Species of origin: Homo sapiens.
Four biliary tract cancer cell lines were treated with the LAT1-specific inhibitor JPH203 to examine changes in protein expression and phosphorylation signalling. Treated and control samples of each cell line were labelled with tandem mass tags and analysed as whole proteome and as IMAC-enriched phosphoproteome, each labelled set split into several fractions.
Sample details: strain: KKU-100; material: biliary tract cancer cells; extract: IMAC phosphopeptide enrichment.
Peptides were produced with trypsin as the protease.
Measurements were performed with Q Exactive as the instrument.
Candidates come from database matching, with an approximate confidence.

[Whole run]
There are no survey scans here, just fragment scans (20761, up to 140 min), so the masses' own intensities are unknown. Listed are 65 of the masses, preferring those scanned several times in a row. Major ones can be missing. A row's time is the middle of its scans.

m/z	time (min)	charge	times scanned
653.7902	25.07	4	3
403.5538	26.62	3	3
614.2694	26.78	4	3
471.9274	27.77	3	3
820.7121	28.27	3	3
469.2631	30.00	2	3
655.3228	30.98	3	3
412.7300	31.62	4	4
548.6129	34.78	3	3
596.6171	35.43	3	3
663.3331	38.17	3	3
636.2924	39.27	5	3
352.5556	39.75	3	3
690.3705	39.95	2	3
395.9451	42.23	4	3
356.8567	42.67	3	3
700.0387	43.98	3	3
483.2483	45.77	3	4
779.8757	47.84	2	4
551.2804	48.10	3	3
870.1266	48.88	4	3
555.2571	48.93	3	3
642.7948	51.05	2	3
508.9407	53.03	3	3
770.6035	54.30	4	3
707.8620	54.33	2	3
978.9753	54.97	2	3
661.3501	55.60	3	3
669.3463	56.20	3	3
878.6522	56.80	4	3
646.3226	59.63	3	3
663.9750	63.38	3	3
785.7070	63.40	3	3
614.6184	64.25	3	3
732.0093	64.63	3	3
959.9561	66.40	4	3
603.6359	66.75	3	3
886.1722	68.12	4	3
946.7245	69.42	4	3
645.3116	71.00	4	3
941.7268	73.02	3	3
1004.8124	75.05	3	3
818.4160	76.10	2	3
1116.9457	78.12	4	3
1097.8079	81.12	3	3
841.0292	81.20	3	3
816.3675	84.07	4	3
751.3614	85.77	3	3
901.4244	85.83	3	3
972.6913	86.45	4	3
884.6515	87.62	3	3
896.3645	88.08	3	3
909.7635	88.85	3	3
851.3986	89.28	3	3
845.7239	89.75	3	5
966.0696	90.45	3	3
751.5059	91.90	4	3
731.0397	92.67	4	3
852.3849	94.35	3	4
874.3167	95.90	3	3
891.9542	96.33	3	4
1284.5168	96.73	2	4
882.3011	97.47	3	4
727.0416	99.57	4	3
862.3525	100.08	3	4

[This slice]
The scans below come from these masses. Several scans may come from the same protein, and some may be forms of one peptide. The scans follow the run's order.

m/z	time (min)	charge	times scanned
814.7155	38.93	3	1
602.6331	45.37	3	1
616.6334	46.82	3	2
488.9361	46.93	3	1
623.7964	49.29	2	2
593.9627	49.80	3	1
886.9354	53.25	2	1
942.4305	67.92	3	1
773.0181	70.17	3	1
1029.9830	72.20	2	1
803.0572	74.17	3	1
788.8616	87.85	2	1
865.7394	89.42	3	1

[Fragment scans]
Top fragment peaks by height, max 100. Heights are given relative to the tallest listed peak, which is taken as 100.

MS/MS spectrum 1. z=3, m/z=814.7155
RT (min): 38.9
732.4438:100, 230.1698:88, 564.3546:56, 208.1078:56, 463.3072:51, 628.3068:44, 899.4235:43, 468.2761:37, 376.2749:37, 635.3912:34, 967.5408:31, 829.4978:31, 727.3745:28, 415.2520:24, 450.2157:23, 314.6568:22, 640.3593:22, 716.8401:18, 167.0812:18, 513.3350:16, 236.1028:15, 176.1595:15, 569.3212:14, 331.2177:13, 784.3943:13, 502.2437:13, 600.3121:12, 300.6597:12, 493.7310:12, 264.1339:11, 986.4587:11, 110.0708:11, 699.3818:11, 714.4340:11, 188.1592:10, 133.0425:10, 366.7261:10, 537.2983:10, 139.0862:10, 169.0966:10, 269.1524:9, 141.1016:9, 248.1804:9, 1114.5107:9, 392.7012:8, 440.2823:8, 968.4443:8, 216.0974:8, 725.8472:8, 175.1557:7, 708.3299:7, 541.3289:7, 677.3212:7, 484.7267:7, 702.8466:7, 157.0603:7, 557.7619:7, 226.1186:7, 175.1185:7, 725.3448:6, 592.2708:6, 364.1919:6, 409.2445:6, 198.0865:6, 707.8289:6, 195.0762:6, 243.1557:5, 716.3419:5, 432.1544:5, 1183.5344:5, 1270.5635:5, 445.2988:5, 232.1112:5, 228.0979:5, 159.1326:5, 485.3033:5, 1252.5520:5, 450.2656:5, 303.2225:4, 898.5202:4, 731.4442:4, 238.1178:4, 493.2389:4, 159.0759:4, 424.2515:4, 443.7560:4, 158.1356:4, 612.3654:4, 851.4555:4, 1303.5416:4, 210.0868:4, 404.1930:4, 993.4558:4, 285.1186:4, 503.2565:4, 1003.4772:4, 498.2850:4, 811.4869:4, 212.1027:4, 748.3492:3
Candidates, best first:
1. [TMT6plex]-THC[Carbamidomethyl]VGDSQSSASS[Phospho]PPATSK[TMT6plex], probability 0.45
2. [TMT6plex]-THC[Carbamidomethyl]VGDSQS[Phospho]SASSPPATSK[TMT6plex], probability 0.45
These differ only in where the modification sits.
Peak labels, assuming the first:
- y(5), 732.44
- cleaved tag, 230.17
- y(3), 564.35
- y(2), 463.31
- b(3), 628.31
- b(6), 899.42
- b(2), 468.28
- y(1), 376.27
- y(4), 635.39
- y(6), 829.50
- b(4), 727.37
- y(6)++, 415.25
- b(6)++, 450.22
- b(3)++, 314.66
- b(1), 331.22
- b(5), 784.39
- a(3), 600.31
- b(7)++, 493.73
- b(7), 986.46
- imm H, 110.07
- a(4), 699.38
- y(5)-H2O, 714.43
- imm C(cam), 133.04
- y(5)++, 366.73
- int PA, 169.10
- int PA-CO, 141.10
- b(8), 1114.51
- b(5)++, 392.70
- a(2), 440.28
- b(7)-H2O, 968.44
- int SQ, 216.10
- b(7)-H2O++, 484.73
- b(8)++, 557.76
- b(9)-H2O++, 592.27
- b(4)++, 364.19
- int SQ-H2O, 198.09
- int C[Carbamidomethyl]VGD, 432.15
- b(9)-H2O, 1183.53
- b(10)-H2O, 1270.56
- y(2)-H2O, 445.30
- b(2)-H2O, 450.27
- a(1), 303.22
- y(7)-H3PO4, 898.52
- int SA, 159.08
- y(6)-H2O, 811.49

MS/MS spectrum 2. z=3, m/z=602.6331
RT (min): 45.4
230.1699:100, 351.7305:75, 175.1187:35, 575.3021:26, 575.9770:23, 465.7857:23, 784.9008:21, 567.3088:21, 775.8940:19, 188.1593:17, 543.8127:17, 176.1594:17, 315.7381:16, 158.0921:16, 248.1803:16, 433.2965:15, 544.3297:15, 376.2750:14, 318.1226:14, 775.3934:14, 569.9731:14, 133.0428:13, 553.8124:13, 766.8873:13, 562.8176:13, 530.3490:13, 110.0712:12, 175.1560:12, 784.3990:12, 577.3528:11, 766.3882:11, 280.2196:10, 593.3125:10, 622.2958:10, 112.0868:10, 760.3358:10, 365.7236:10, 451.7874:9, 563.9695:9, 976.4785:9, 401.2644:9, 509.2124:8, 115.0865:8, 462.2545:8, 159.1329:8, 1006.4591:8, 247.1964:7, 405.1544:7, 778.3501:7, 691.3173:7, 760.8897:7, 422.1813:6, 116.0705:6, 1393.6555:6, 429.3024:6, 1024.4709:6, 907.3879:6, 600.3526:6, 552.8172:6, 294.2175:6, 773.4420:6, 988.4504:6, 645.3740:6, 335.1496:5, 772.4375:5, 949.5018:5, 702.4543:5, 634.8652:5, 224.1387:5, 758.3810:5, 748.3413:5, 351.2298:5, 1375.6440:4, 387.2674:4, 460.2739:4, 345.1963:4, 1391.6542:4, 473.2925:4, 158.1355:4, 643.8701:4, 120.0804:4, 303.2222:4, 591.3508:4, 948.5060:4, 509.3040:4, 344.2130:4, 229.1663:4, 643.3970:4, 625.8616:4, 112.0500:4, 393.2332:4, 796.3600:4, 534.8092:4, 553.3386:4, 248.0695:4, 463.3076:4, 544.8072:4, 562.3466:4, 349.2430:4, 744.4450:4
Candidates, best first:
1. [TMT6plex]-K[TMT6plex]DVESS[Phospho]LSSC[Carbamidomethyl]R, probability 0.95
Peak labels:
- cleaved tag, 230.17
- b(2)++, 351.73
- y(1), 175.12
- b(4)++, 465.79
- b(6)-H3PO4++, 543.81
- y(1)-NH3, 158.09
- y(2)-NH3, 318.12
- precursor-H3PO4+++, 569.97
- imm C(cam), 133.04
- y(5), 622.30
- imm R-NH3, 112.09
- b(3)++, 401.26
- y(4), 509.21
- y(9)-H3PO4, 1006.46
- y(3)-NH3, 405.15
- y(7)-H3PO4, 778.35
- y(6)-H3PO4, 691.32
- y(3), 422.18
- y(8)-H3PO4, 907.39
- b(7)-H3PO4++, 600.35
- b(1)++, 294.22
- y(2), 335.15
- b(2), 702.45
- b(8)-H3PO4++, 643.87
- b(5)++, 509.30

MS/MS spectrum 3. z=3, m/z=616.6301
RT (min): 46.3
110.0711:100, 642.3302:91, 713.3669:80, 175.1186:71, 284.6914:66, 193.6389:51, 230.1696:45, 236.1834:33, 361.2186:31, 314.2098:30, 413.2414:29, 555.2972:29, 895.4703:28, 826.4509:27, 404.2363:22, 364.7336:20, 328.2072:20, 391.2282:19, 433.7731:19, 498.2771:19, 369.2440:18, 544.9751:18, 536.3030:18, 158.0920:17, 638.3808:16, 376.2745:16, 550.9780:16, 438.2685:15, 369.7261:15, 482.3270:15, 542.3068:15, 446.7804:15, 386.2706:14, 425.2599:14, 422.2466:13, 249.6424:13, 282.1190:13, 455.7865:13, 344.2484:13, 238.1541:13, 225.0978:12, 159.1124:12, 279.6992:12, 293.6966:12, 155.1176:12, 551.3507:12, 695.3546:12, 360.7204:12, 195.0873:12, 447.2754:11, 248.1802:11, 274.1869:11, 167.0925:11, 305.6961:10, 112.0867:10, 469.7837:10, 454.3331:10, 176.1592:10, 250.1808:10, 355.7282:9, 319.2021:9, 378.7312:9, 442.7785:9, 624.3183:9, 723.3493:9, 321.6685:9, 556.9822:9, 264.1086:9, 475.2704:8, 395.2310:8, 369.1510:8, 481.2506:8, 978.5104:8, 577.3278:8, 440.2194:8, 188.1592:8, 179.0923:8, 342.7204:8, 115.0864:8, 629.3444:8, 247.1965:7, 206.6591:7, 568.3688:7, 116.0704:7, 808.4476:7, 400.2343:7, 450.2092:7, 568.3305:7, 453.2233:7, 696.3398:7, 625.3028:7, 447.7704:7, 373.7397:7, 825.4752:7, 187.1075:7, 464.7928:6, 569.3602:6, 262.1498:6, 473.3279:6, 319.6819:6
Candidates, best first:
1. [TMT6plex]-RLS[Phospho]STS[Phospho]LASGHSVR isolated at M+1, probability 0.50
2. [TMT6plex]-RLSS[Phospho]TS[Phospho]LASGHSVR isolated at M+1, probability 0.45
These differ only in where the modification sits.
Peak labels, assuming the first:
- imm H, 110.07
- y(6), 642.33
- y(7), 713.37
- y(1), 175.12
- b(3)-H3PO4++, 284.69
- b(1)++, 193.64
- cleaved tag, 230.17
- y(3), 361.22
- y(5), 555.30
- y(9)-H3PO4, 895.47
- y(8), 826.45
- b(4)-H3PO4++, 328.21
- y(4), 498.28
- y(1)-NH3, 158.09
- b(2)-NH3, 482.33
- b(1), 386.27
- y(4)++, 249.64
- int SGH, 282.12
- int HS, 225.10
- int SV-CO, 159.11
- y(7)-H2O, 695.35
- int GH, 195.09
- y(2), 274.19
- int GH-CO, 167.09
- imm R-NH3, 112.09
- b(2)++, 250.18
- b(5)-H3PO4++, 378.73
- y(6)-H2O, 624.32
- y(6)++, 321.67
- int SGH-H2O, 264.11
- int SGHS, 369.15
- y(4)-NH3, 481.25
- y(8)-H2O, 808.45
- y(7)-NH3, 696.34
- y(6)-NH3, 625.30
- int SV, 187.11

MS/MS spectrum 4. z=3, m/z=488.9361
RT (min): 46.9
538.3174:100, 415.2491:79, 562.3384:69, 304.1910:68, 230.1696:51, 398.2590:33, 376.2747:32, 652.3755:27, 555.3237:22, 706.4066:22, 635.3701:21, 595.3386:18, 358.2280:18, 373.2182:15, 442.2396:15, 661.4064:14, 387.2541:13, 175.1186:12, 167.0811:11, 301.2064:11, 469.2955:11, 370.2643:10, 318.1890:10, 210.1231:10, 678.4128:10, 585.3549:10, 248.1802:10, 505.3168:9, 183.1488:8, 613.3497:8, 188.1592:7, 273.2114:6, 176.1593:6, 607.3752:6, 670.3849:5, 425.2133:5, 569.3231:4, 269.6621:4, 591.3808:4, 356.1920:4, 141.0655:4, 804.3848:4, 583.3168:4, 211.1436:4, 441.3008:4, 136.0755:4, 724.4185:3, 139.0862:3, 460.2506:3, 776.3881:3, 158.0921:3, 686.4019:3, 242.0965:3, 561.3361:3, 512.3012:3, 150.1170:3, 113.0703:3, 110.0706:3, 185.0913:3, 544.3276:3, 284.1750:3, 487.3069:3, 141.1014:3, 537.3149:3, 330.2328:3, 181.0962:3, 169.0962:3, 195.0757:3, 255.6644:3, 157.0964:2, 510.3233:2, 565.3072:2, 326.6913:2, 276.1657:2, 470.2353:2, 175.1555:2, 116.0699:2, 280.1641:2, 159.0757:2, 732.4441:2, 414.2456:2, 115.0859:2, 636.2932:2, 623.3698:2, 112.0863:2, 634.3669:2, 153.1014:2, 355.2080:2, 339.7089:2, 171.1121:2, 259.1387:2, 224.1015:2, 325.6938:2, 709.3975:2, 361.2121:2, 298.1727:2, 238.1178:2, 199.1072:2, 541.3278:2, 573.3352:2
Candidates, best first:
1. [TMT6plex]-PAAS[Phospho]PAVGEK[TMT6plex], probability 0.99
Peak labels:
- b(4)-H3PO4, 538.32
- y(6)++, 415.25
- y(3), 562.34
- cleaved tag, 230.17
- b(2), 398.26
- y(1), 376.27
- b(6)-H3PO4, 706.41
- b(5)-H3PO4, 635.37
- y(4), 661.41
- b(3), 469.30
- a(2), 370.26
- y(2), 505.32
- b(6), 804.38
- a(3), 441.30
- a(6), 776.39
- y(3)-H2O, 544.33
- y(2)-H2O, 487.31
- int PA-CO, 141.10
- int PA, 169.10
- int VG, 157.10
- y(5), 732.44
- b(4), 636.29
- int AV, 171.11

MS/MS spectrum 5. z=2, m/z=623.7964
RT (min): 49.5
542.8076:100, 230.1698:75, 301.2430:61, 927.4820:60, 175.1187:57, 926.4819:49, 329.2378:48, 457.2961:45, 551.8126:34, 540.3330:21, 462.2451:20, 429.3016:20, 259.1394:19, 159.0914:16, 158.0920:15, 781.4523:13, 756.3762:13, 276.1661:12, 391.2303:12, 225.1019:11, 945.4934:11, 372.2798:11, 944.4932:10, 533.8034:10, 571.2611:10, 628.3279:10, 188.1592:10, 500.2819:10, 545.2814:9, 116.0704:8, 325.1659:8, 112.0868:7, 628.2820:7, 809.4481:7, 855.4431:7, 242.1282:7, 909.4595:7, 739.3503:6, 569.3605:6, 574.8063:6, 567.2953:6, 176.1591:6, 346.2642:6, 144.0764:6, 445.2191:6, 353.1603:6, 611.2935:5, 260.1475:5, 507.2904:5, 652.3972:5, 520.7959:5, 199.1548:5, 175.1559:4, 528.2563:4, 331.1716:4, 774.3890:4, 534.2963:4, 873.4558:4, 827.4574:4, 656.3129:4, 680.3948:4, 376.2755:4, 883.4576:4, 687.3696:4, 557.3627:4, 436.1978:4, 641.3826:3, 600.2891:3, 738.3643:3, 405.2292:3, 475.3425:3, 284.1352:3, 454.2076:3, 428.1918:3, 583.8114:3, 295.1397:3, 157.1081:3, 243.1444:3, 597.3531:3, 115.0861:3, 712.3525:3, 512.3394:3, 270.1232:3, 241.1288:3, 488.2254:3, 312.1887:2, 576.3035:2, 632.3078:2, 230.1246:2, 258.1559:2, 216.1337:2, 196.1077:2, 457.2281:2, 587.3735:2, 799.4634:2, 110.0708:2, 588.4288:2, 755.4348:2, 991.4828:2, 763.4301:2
Candidates, best first:
1. [TMT6plex]-VQM[Oxidation]T[Phospho]WTR, probability 0.99
Peak labels:
- cleaved tag, 230.17
- a(1), 301.24
- y(1), 175.12
- b(1), 329.24
- b(2), 457.30
- b(3)-CH4SO, 540.33
- y(3), 462.25
- a(2), 429.30
- y(2)-NH3, 259.14
- imm W, 159.09
- y(1)-NH3, 158.09
- y(2), 276.17
- y(4)-H3PO4, 545.28
- imm R-NH3, 112.09
- precursor-H3PO4++, 574.81
- y(3)-NH3, 445.22
- b(4)-H3PO4, 687.37
- y(1)-H2O, 157.11
- y(2)-H2O, 258.16

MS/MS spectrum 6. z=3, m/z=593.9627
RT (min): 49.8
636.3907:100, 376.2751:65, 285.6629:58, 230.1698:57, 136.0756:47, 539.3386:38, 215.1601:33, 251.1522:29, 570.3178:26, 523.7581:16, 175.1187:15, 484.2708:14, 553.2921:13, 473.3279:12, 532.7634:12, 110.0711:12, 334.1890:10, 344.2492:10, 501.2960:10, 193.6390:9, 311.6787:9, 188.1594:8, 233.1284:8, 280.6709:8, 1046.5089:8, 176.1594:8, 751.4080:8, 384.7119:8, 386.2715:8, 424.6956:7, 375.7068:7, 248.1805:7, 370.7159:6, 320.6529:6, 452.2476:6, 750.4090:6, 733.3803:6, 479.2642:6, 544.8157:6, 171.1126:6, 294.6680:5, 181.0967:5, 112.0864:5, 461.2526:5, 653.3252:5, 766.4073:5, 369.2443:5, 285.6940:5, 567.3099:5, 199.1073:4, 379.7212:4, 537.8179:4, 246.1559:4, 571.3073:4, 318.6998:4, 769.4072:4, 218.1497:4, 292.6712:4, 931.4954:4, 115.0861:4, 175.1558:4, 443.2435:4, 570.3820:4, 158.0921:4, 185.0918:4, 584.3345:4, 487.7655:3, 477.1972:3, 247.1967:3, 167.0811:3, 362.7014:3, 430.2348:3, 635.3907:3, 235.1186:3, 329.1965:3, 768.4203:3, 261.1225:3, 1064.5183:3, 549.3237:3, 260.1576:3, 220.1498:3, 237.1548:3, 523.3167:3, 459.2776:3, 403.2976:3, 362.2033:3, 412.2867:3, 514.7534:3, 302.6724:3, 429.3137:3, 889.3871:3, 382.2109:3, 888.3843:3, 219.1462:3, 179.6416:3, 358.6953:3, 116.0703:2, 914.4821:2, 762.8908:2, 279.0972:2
Candidates, best first:
1. [TMT6plex]-RDS[Phospho]PTYDPYK[TMT6plex], probability 0.99
Peak labels:
- y(3), 636.39
- y(1), 376.28
- b(3)-H3PO4++, 285.66
- cleaved tag, 230.17
- imm Y, 136.08
- y(2), 539.34
- b(2)++, 251.15
- b(3)-H3PO4, 570.32
- b(7)-H3PO4++, 523.76
- b(2)-NH3, 484.27
- b(4)-H3PO4++, 334.19
- b(2), 501.30
- b(1)++, 193.64
- int PY-CO, 233.13
- b(7)-H3PO4, 1046.51
- b(5)-H3PO4++, 384.71
- b(1), 386.27
- b(5)-H2O++, 424.70
- int PT-CO, 171.11
- int PT-H2O, 181.10
- imm R-NH3, 112.09
- int PT, 199.11
- y(3)++, 318.70
- int PTYD, 477.20
- b(5)-H3PO4, 768.42
- int PY, 261.12
- y(5), 914.48
- int YD, 279.10

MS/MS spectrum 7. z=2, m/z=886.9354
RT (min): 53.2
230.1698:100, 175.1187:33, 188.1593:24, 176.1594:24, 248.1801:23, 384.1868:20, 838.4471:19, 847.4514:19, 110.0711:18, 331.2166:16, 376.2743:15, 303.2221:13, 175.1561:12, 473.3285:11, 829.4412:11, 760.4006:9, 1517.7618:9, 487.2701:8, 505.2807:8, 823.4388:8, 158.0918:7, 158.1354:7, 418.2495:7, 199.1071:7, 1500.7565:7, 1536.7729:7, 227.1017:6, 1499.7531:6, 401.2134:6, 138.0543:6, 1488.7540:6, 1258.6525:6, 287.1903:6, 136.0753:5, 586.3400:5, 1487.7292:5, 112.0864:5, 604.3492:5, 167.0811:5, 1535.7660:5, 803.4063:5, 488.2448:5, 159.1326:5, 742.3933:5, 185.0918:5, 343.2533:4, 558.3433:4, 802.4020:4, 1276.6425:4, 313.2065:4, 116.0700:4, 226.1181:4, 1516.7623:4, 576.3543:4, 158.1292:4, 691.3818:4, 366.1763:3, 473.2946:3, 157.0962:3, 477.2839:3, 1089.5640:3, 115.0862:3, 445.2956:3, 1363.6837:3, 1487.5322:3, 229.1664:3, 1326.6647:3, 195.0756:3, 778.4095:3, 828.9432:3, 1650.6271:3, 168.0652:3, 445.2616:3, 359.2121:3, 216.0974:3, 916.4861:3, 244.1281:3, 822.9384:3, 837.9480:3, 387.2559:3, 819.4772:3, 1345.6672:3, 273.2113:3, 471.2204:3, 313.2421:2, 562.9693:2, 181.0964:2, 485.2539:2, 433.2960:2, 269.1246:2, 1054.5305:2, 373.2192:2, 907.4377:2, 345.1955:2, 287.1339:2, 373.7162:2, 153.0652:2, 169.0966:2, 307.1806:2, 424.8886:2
Candidates, best first:
1. [TMT6plex]-TSSVSS[Phospho]ISQVSPER, probability 0.85
2. [TMT6plex]-TSSVSSIS[Phospho]QVSPER, probability 0.10
These differ only in where the modification sits.
Peak labels, assuming the first:
- cleaved tag, 230.17
- y(1), 175.12
- y(3)-NH3, 384.19
- b(1), 331.22
- a(1), 303.22
- b(6)-H3PO4, 760.40
- b(3)-H2O, 487.27
- b(3), 505.28
- y(1)-NH3, 158.09
- b(2), 418.25
- y(3), 401.21
- b(4)-H2O, 586.34
- imm R-NH3, 112.09
- b(4), 604.35
- y(4), 488.24
- y(7), 802.40
- a(4), 576.35
- b(5), 691.38
- a(3), 477.28
- precursor-H3PO4++, 837.95
- y(4)-NH3, 471.22
- y(2)-NH3, 287.13

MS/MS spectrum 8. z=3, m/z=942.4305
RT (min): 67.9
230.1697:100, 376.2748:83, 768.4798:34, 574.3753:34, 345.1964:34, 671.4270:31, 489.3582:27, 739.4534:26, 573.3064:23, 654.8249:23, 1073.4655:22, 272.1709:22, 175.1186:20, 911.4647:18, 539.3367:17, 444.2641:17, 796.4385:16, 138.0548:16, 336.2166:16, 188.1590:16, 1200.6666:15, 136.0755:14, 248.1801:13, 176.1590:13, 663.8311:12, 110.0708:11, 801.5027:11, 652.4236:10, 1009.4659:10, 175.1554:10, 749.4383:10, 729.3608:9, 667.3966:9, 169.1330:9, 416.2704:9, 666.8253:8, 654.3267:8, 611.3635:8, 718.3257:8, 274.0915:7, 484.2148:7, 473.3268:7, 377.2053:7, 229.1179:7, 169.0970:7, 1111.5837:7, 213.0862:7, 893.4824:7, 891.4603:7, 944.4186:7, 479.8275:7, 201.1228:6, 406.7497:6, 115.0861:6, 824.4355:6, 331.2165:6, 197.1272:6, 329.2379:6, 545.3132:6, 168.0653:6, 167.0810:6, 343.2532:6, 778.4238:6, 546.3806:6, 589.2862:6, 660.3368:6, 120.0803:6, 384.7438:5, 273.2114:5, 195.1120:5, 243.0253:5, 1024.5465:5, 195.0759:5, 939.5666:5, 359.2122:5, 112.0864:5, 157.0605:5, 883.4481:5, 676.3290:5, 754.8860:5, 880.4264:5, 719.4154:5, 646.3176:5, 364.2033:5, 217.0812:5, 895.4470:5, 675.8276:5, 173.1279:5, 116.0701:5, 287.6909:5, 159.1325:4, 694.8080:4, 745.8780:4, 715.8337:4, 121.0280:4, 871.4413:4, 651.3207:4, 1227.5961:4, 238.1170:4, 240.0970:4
Candidates, best first:
1. [TMT6plex]-DVESS[Phospho]LSSC[Carbamidomethyl]RNSSS[Phospho]TVSYLK[TMT6plex] isolated at M+1, probability 0.10
2. [TMT6plex]-DVESS[Phospho]LSSC[Carbamidomethyl]RNS[Phospho]SSTVSYLK[TMT6plex] isolated at M+1, probability 0.10
3. [TMT6plex]-DVESS[Phospho]LS[Phospho]SC[Carbamidomethyl]RNSSSTVSYLK[TMT6plex] isolated at M+1, probability 0.10
4. [TMT6plex]-DVESS[Phospho]LSSC[Carbamidomethyl]RNSS[Phospho]STVSYLK[TMT6plex] isolated at M+1, probability 0.10
These differ only in where the modification sits.
Peak labels, assuming the first:
- cleaved tag, 230.17
- y(1), 376.27
- b(1), 345.20
- y(2), 489.36
- y(4), 739.45
- b(3), 573.31
- b(2), 444.26
- imm Y, 136.08
- y(3), 652.42
- b(5)-H3PO4, 729.36
- a(2), 416.27
- b(10)-H3PO4++, 666.83
- a(3), 545.31
- b(4), 660.34
- y(6), 939.57
- imm R-NH3, 112.09

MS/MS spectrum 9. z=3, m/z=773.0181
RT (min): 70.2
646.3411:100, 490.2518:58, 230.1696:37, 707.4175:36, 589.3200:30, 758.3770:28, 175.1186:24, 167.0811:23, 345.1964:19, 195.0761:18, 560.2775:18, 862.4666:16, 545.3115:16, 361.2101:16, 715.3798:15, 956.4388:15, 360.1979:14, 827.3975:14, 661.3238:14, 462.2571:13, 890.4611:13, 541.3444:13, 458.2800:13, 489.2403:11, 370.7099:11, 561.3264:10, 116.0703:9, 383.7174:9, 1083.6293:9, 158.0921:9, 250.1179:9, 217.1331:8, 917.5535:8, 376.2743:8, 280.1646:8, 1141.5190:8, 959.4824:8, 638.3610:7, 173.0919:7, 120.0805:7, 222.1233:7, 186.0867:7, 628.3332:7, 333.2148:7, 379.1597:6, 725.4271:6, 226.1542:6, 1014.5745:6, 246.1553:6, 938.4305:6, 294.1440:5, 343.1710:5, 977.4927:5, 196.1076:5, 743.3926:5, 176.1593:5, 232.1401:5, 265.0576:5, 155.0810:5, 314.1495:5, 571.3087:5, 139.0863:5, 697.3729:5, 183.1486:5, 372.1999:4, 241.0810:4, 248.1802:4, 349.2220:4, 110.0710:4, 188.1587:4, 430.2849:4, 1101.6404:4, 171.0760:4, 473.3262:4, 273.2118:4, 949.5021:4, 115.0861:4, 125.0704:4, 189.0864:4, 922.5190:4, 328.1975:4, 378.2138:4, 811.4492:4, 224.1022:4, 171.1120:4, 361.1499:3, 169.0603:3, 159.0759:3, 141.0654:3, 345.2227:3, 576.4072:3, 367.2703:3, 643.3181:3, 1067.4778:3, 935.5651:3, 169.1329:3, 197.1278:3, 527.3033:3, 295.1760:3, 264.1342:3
Candidates, best first:
1. [TMT6plex]-MEVGPFSTGQES[Phospho]PTAENAR, probability 0.99
Peak labels:
- b(4), 646.34
- b(2), 490.25
- cleaved tag, 230.17
- b(3), 589.32
- y(7), 758.38
- y(1), 175.12
- y(5), 560.28
- a(6), 862.47
- b(1), 361.21
- y(9)-H3PO4, 956.44
- y(3), 360.20
- y(8)-H3PO4, 827.40
- y(6), 661.32
- a(2), 462.26
- b(6), 890.46
- y(4), 489.24
- a(3), 561.33
- y(1)-NH3, 158.09
- y(11)-H3PO4, 1141.52
- b(7)-H2O, 959.48
- int TA, 173.09
- imm F, 120.08
- int GQ, 186.09
- b(4)-H2O, 628.33
- a(1), 333.21
- y(2), 246.16
- y(3)-NH3, 343.17
- b(7), 977.49
- b(5), 743.39
- int S[Phospho]P, 265.06
- int GP, 155.08
- b(3)-H2O, 571.31
- int ST-H2O, 171.08
- a(7), 949.50
- int ST, 189.09
- int TG, 159.08
- int TG-H2O, 141.07
- y(6)-H2O, 643.32

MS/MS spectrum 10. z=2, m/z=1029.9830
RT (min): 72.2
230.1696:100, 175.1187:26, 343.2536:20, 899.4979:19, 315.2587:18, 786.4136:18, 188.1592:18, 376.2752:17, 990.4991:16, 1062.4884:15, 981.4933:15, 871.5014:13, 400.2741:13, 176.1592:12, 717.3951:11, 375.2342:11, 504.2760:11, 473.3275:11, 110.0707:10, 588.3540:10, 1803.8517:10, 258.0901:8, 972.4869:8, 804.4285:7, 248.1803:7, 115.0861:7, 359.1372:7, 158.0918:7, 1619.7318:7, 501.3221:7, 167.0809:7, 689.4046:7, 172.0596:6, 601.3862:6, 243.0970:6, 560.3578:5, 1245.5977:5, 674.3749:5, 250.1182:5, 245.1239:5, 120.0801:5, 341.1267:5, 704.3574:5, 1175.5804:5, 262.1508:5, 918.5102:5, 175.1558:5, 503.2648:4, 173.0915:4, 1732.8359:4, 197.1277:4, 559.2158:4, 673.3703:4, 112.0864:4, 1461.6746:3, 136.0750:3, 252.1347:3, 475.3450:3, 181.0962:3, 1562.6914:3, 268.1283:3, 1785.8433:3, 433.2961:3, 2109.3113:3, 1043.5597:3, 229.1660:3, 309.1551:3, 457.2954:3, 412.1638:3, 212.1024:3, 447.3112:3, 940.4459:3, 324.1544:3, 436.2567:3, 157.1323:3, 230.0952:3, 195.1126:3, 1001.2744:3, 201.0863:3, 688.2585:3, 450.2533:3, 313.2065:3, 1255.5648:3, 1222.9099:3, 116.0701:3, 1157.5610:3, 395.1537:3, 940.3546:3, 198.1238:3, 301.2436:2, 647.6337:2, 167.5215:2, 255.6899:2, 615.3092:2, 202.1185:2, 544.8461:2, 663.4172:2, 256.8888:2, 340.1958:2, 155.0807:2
Candidates, best first:
1. [TMT6plex]-LGTSES[Phospho]LPC[Carbamidomethyl]TAEELSR, probability 0.98
Peak labels:
- cleaved tag, 230.17
- y(1), 175.12
- b(1), 343.25
- b(7)-H3PO4, 899.50
- a(1), 315.26
- b(6)-H3PO4, 786.41
- y(9), 1062.49
- b(2), 400.27
- b(5), 717.40
- y(3), 375.23
- y(4), 504.28
- a(3), 473.33
- b(4), 588.35
- int PC[Carbamidomethyl]T, 359.14
- y(1)-NH3, 158.09
- b(3), 501.32
- a(5), 689.40
- a(4), 560.36
- y(2)-NH3, 245.12
- int PC[Carbamidomethyl]T-H2O, 341.13
- y(6), 704.36
- y(10), 1175.58
- y(2), 262.15
- int PC[Carbamidomethyl]TAE, 559.22
- imm R-NH3, 112.09
- int PC[Carbamidomethyl]TAEE, 688.26
- y(10)-H2O, 1157.56
- y(5)-H2O, 615.31

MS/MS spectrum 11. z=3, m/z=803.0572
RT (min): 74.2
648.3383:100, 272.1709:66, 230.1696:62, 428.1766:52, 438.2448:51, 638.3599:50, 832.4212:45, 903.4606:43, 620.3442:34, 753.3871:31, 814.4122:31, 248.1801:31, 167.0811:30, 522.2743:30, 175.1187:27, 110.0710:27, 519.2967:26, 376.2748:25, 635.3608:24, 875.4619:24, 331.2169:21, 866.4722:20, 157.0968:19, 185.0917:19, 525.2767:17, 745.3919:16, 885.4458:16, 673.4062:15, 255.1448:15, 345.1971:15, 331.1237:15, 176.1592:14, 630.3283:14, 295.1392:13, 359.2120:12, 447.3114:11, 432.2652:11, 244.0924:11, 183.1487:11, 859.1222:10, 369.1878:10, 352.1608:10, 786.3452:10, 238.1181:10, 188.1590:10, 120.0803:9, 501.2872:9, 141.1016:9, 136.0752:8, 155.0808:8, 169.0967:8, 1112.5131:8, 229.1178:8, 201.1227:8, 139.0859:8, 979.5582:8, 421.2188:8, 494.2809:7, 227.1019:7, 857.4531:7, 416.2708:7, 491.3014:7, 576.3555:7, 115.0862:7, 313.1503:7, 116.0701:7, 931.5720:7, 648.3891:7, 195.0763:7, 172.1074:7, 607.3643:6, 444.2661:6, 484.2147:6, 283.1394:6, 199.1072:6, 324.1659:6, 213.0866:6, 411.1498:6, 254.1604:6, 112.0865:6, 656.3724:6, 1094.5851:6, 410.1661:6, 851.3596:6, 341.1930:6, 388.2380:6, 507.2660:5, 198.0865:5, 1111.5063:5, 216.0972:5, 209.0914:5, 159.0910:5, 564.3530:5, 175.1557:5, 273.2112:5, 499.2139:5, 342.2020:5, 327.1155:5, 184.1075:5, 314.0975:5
Candidates, best first:
1. [TMT6plex]-TTSEPSAPSQDLLDLSPS[Phospho]PR, probability 0.99
Peak labels:
- b(4), 648.34
- y(2), 272.17
- cleaved tag, 230.17
- int PSQD, 428.18
- y(4)-H3PO4, 438.24
- y(6)-H3PO4, 638.36
- b(6), 832.42
- b(7), 903.46
- a(4), 620.34
- y(7)-H3PO4, 753.39
- b(6)-H2O, 814.41
- int PS-H2O, 167.08
- y(1), 175.12
- b(3), 519.30
- a(7), 875.46
- b(1), 331.22
- y(8)-H3PO4, 866.47
- int PS-CO, 157.10
- int PS, 185.09
- y(5)-H3PO4, 525.28
- b(5), 745.39
- b(7)-H2O, 885.45
- y(2)-NH3, 255.14
- int SQD, 331.12
- b(4)-H2O, 630.33
- int PSQ-H2O, 295.14
- b(2), 432.27
- int QD, 244.09
- b(3)-H2O, 501.29
- int AP-CO, 141.10
- int AP, 169.10
- int DL, 229.12
- int LS, 201.12
- y(9)-H3PO4, 979.56
- int EP, 227.10
- a(3), 491.30
- int PSQ, 313.15
- int EP-CO, 199.11
- y(2)-H2O, 254.16
- imm R-NH3, 112.09
- y(10)-H3PO4, 1094.59
- y(7), 851.36
- y(3)-H3PO4, 341.19
- int SQ-H2O, 198.09
- int SQ, 216.10
- int EP-H2O, 209.09
- int DLL, 342.20

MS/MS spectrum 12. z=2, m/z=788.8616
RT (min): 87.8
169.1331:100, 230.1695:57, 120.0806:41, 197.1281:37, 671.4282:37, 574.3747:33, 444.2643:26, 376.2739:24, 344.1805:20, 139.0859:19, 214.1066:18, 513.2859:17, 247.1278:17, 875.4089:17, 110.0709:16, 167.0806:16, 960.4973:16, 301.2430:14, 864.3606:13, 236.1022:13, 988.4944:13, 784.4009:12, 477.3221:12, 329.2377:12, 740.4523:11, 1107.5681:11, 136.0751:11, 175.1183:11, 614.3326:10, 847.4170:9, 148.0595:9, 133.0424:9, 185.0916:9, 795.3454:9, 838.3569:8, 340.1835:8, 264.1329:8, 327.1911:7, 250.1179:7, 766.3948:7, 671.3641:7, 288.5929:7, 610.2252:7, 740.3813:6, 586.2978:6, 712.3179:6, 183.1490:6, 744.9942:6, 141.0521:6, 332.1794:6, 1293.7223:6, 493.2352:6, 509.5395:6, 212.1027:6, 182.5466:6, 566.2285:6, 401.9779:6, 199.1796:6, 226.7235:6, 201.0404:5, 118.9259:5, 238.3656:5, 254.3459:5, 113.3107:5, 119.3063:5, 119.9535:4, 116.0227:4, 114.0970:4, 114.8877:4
Candidates, best first:
1. [TMT6plex]-VDS[Phospho]TTC[Carbamidomethyl]LFPVE, probability 0.90
Peak labels:
- cleaved tag, 230.17
- imm F, 120.08
- b(2), 444.26
- y(3), 344.18
- b(3)-H3PO4, 513.29
- y(2), 247.13
- b(6)-H3PO4, 875.41
- a(1), 301.24
- b(7)-H3PO4, 988.49
- b(1), 329.24
- b(4)-H3PO4, 614.33
- y(1), 148.06
- imm C(cam), 133.04
- b(5)-H2O, 795.35

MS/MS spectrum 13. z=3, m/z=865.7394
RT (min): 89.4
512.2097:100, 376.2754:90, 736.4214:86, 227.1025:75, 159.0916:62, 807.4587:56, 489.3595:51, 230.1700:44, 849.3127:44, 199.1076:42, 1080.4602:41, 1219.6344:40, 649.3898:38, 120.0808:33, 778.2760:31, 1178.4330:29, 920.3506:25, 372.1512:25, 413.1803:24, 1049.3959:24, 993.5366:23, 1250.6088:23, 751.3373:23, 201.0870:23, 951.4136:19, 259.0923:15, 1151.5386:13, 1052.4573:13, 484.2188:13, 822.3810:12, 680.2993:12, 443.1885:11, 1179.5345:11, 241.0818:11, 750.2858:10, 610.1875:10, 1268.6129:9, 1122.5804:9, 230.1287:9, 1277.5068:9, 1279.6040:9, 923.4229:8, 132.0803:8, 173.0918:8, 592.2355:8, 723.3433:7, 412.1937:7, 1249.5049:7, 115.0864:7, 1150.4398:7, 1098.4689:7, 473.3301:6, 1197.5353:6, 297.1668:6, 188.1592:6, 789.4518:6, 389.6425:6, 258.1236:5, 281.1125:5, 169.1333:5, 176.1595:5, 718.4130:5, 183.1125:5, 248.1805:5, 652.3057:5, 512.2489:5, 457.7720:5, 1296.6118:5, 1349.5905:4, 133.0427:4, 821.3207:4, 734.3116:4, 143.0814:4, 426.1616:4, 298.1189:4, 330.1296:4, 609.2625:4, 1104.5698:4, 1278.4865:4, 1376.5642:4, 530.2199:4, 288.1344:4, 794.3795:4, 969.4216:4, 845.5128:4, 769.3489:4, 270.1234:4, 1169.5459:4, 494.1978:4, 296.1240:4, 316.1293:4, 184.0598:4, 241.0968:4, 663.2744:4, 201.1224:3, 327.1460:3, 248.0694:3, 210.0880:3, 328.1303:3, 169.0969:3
Candidates, best first: not identified

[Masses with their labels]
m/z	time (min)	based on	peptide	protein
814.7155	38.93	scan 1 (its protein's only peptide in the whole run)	[TMT6plex]-THC[Carbamidomethyl]VGDSQSSASS[Phospho]PPATSK[TMT6plex] (site uncertain)	ZNF335 (rests on one peptide)
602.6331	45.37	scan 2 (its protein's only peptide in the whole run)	[TMT6plex]-K[TMT6plex]DVESS[Phospho]LSSC[Carbamidomethyl]R	ABCA1 (rests on one peptide)
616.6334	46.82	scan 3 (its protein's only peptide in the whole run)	[TMT6plex]-RLS[Phospho]STS[Phospho]LASGHSVR isolated at M+1 (site uncertain)	PRKD2 (rests on one peptide)
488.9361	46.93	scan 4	[TMT6plex]-PAAS[Phospho]PAVGEK[TMT6plex]	CLASRP
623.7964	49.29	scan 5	[TMT6plex]-VQM[Oxidation]T[Phospho]WTR	SLC12A7
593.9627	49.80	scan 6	[TMT6plex]-RDS[Phospho]PTYDPYK[TMT6plex]	CLASRP
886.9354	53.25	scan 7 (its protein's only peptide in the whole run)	[TMT6plex]-TSSVSS[Phospho]ISQVSPER (site uncertain)	PI4KA (rests on one peptide)
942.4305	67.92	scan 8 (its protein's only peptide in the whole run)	[TMT6plex]-DVESS[Phospho]LSSC[Carbamidomethyl]RNSSS[Phospho]TVSYLK[TMT6plex] isolated at M+1 (only a guess)	ABCA1, if the peptide is right (rests on one peptide)
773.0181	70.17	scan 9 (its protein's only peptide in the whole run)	[TMT6plex]-MEVGPFSTGQES[Phospho]PTAENAR	LAS1L (rests on one peptide)
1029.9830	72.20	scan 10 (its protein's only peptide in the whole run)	[TMT6plex]-LGTSES[Phospho]LPC[Carbamidomethyl]TAEELSR	PRKD2 (rests on one peptide)
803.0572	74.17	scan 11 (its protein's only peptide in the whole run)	[TMT6plex]-TTSEPSAPSQDLLDLSPS[Phospho]PR	TOM1L1 (rests on one peptide)
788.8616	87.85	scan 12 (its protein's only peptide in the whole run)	[TMT6plex]-VDS[Phospho]TTC[Carbamidomethyl]LFPVE	GFPT1 (rests on one peptide)
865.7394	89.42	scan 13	no label	-

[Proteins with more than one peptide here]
- Scans 3 and 10: 2 peptides of Serine/threonine-protein kinase D2 (PRKD2, Q9BZL6). These scans cover residues 195-224 of its 878 residues.
- Scans 4 and 6: 2 peptides of CLK4-associating serine/arginine rich protein (CLASRP, Q8N2M8). These scans cover residues 292-301 and 544-553 of its 674 residues.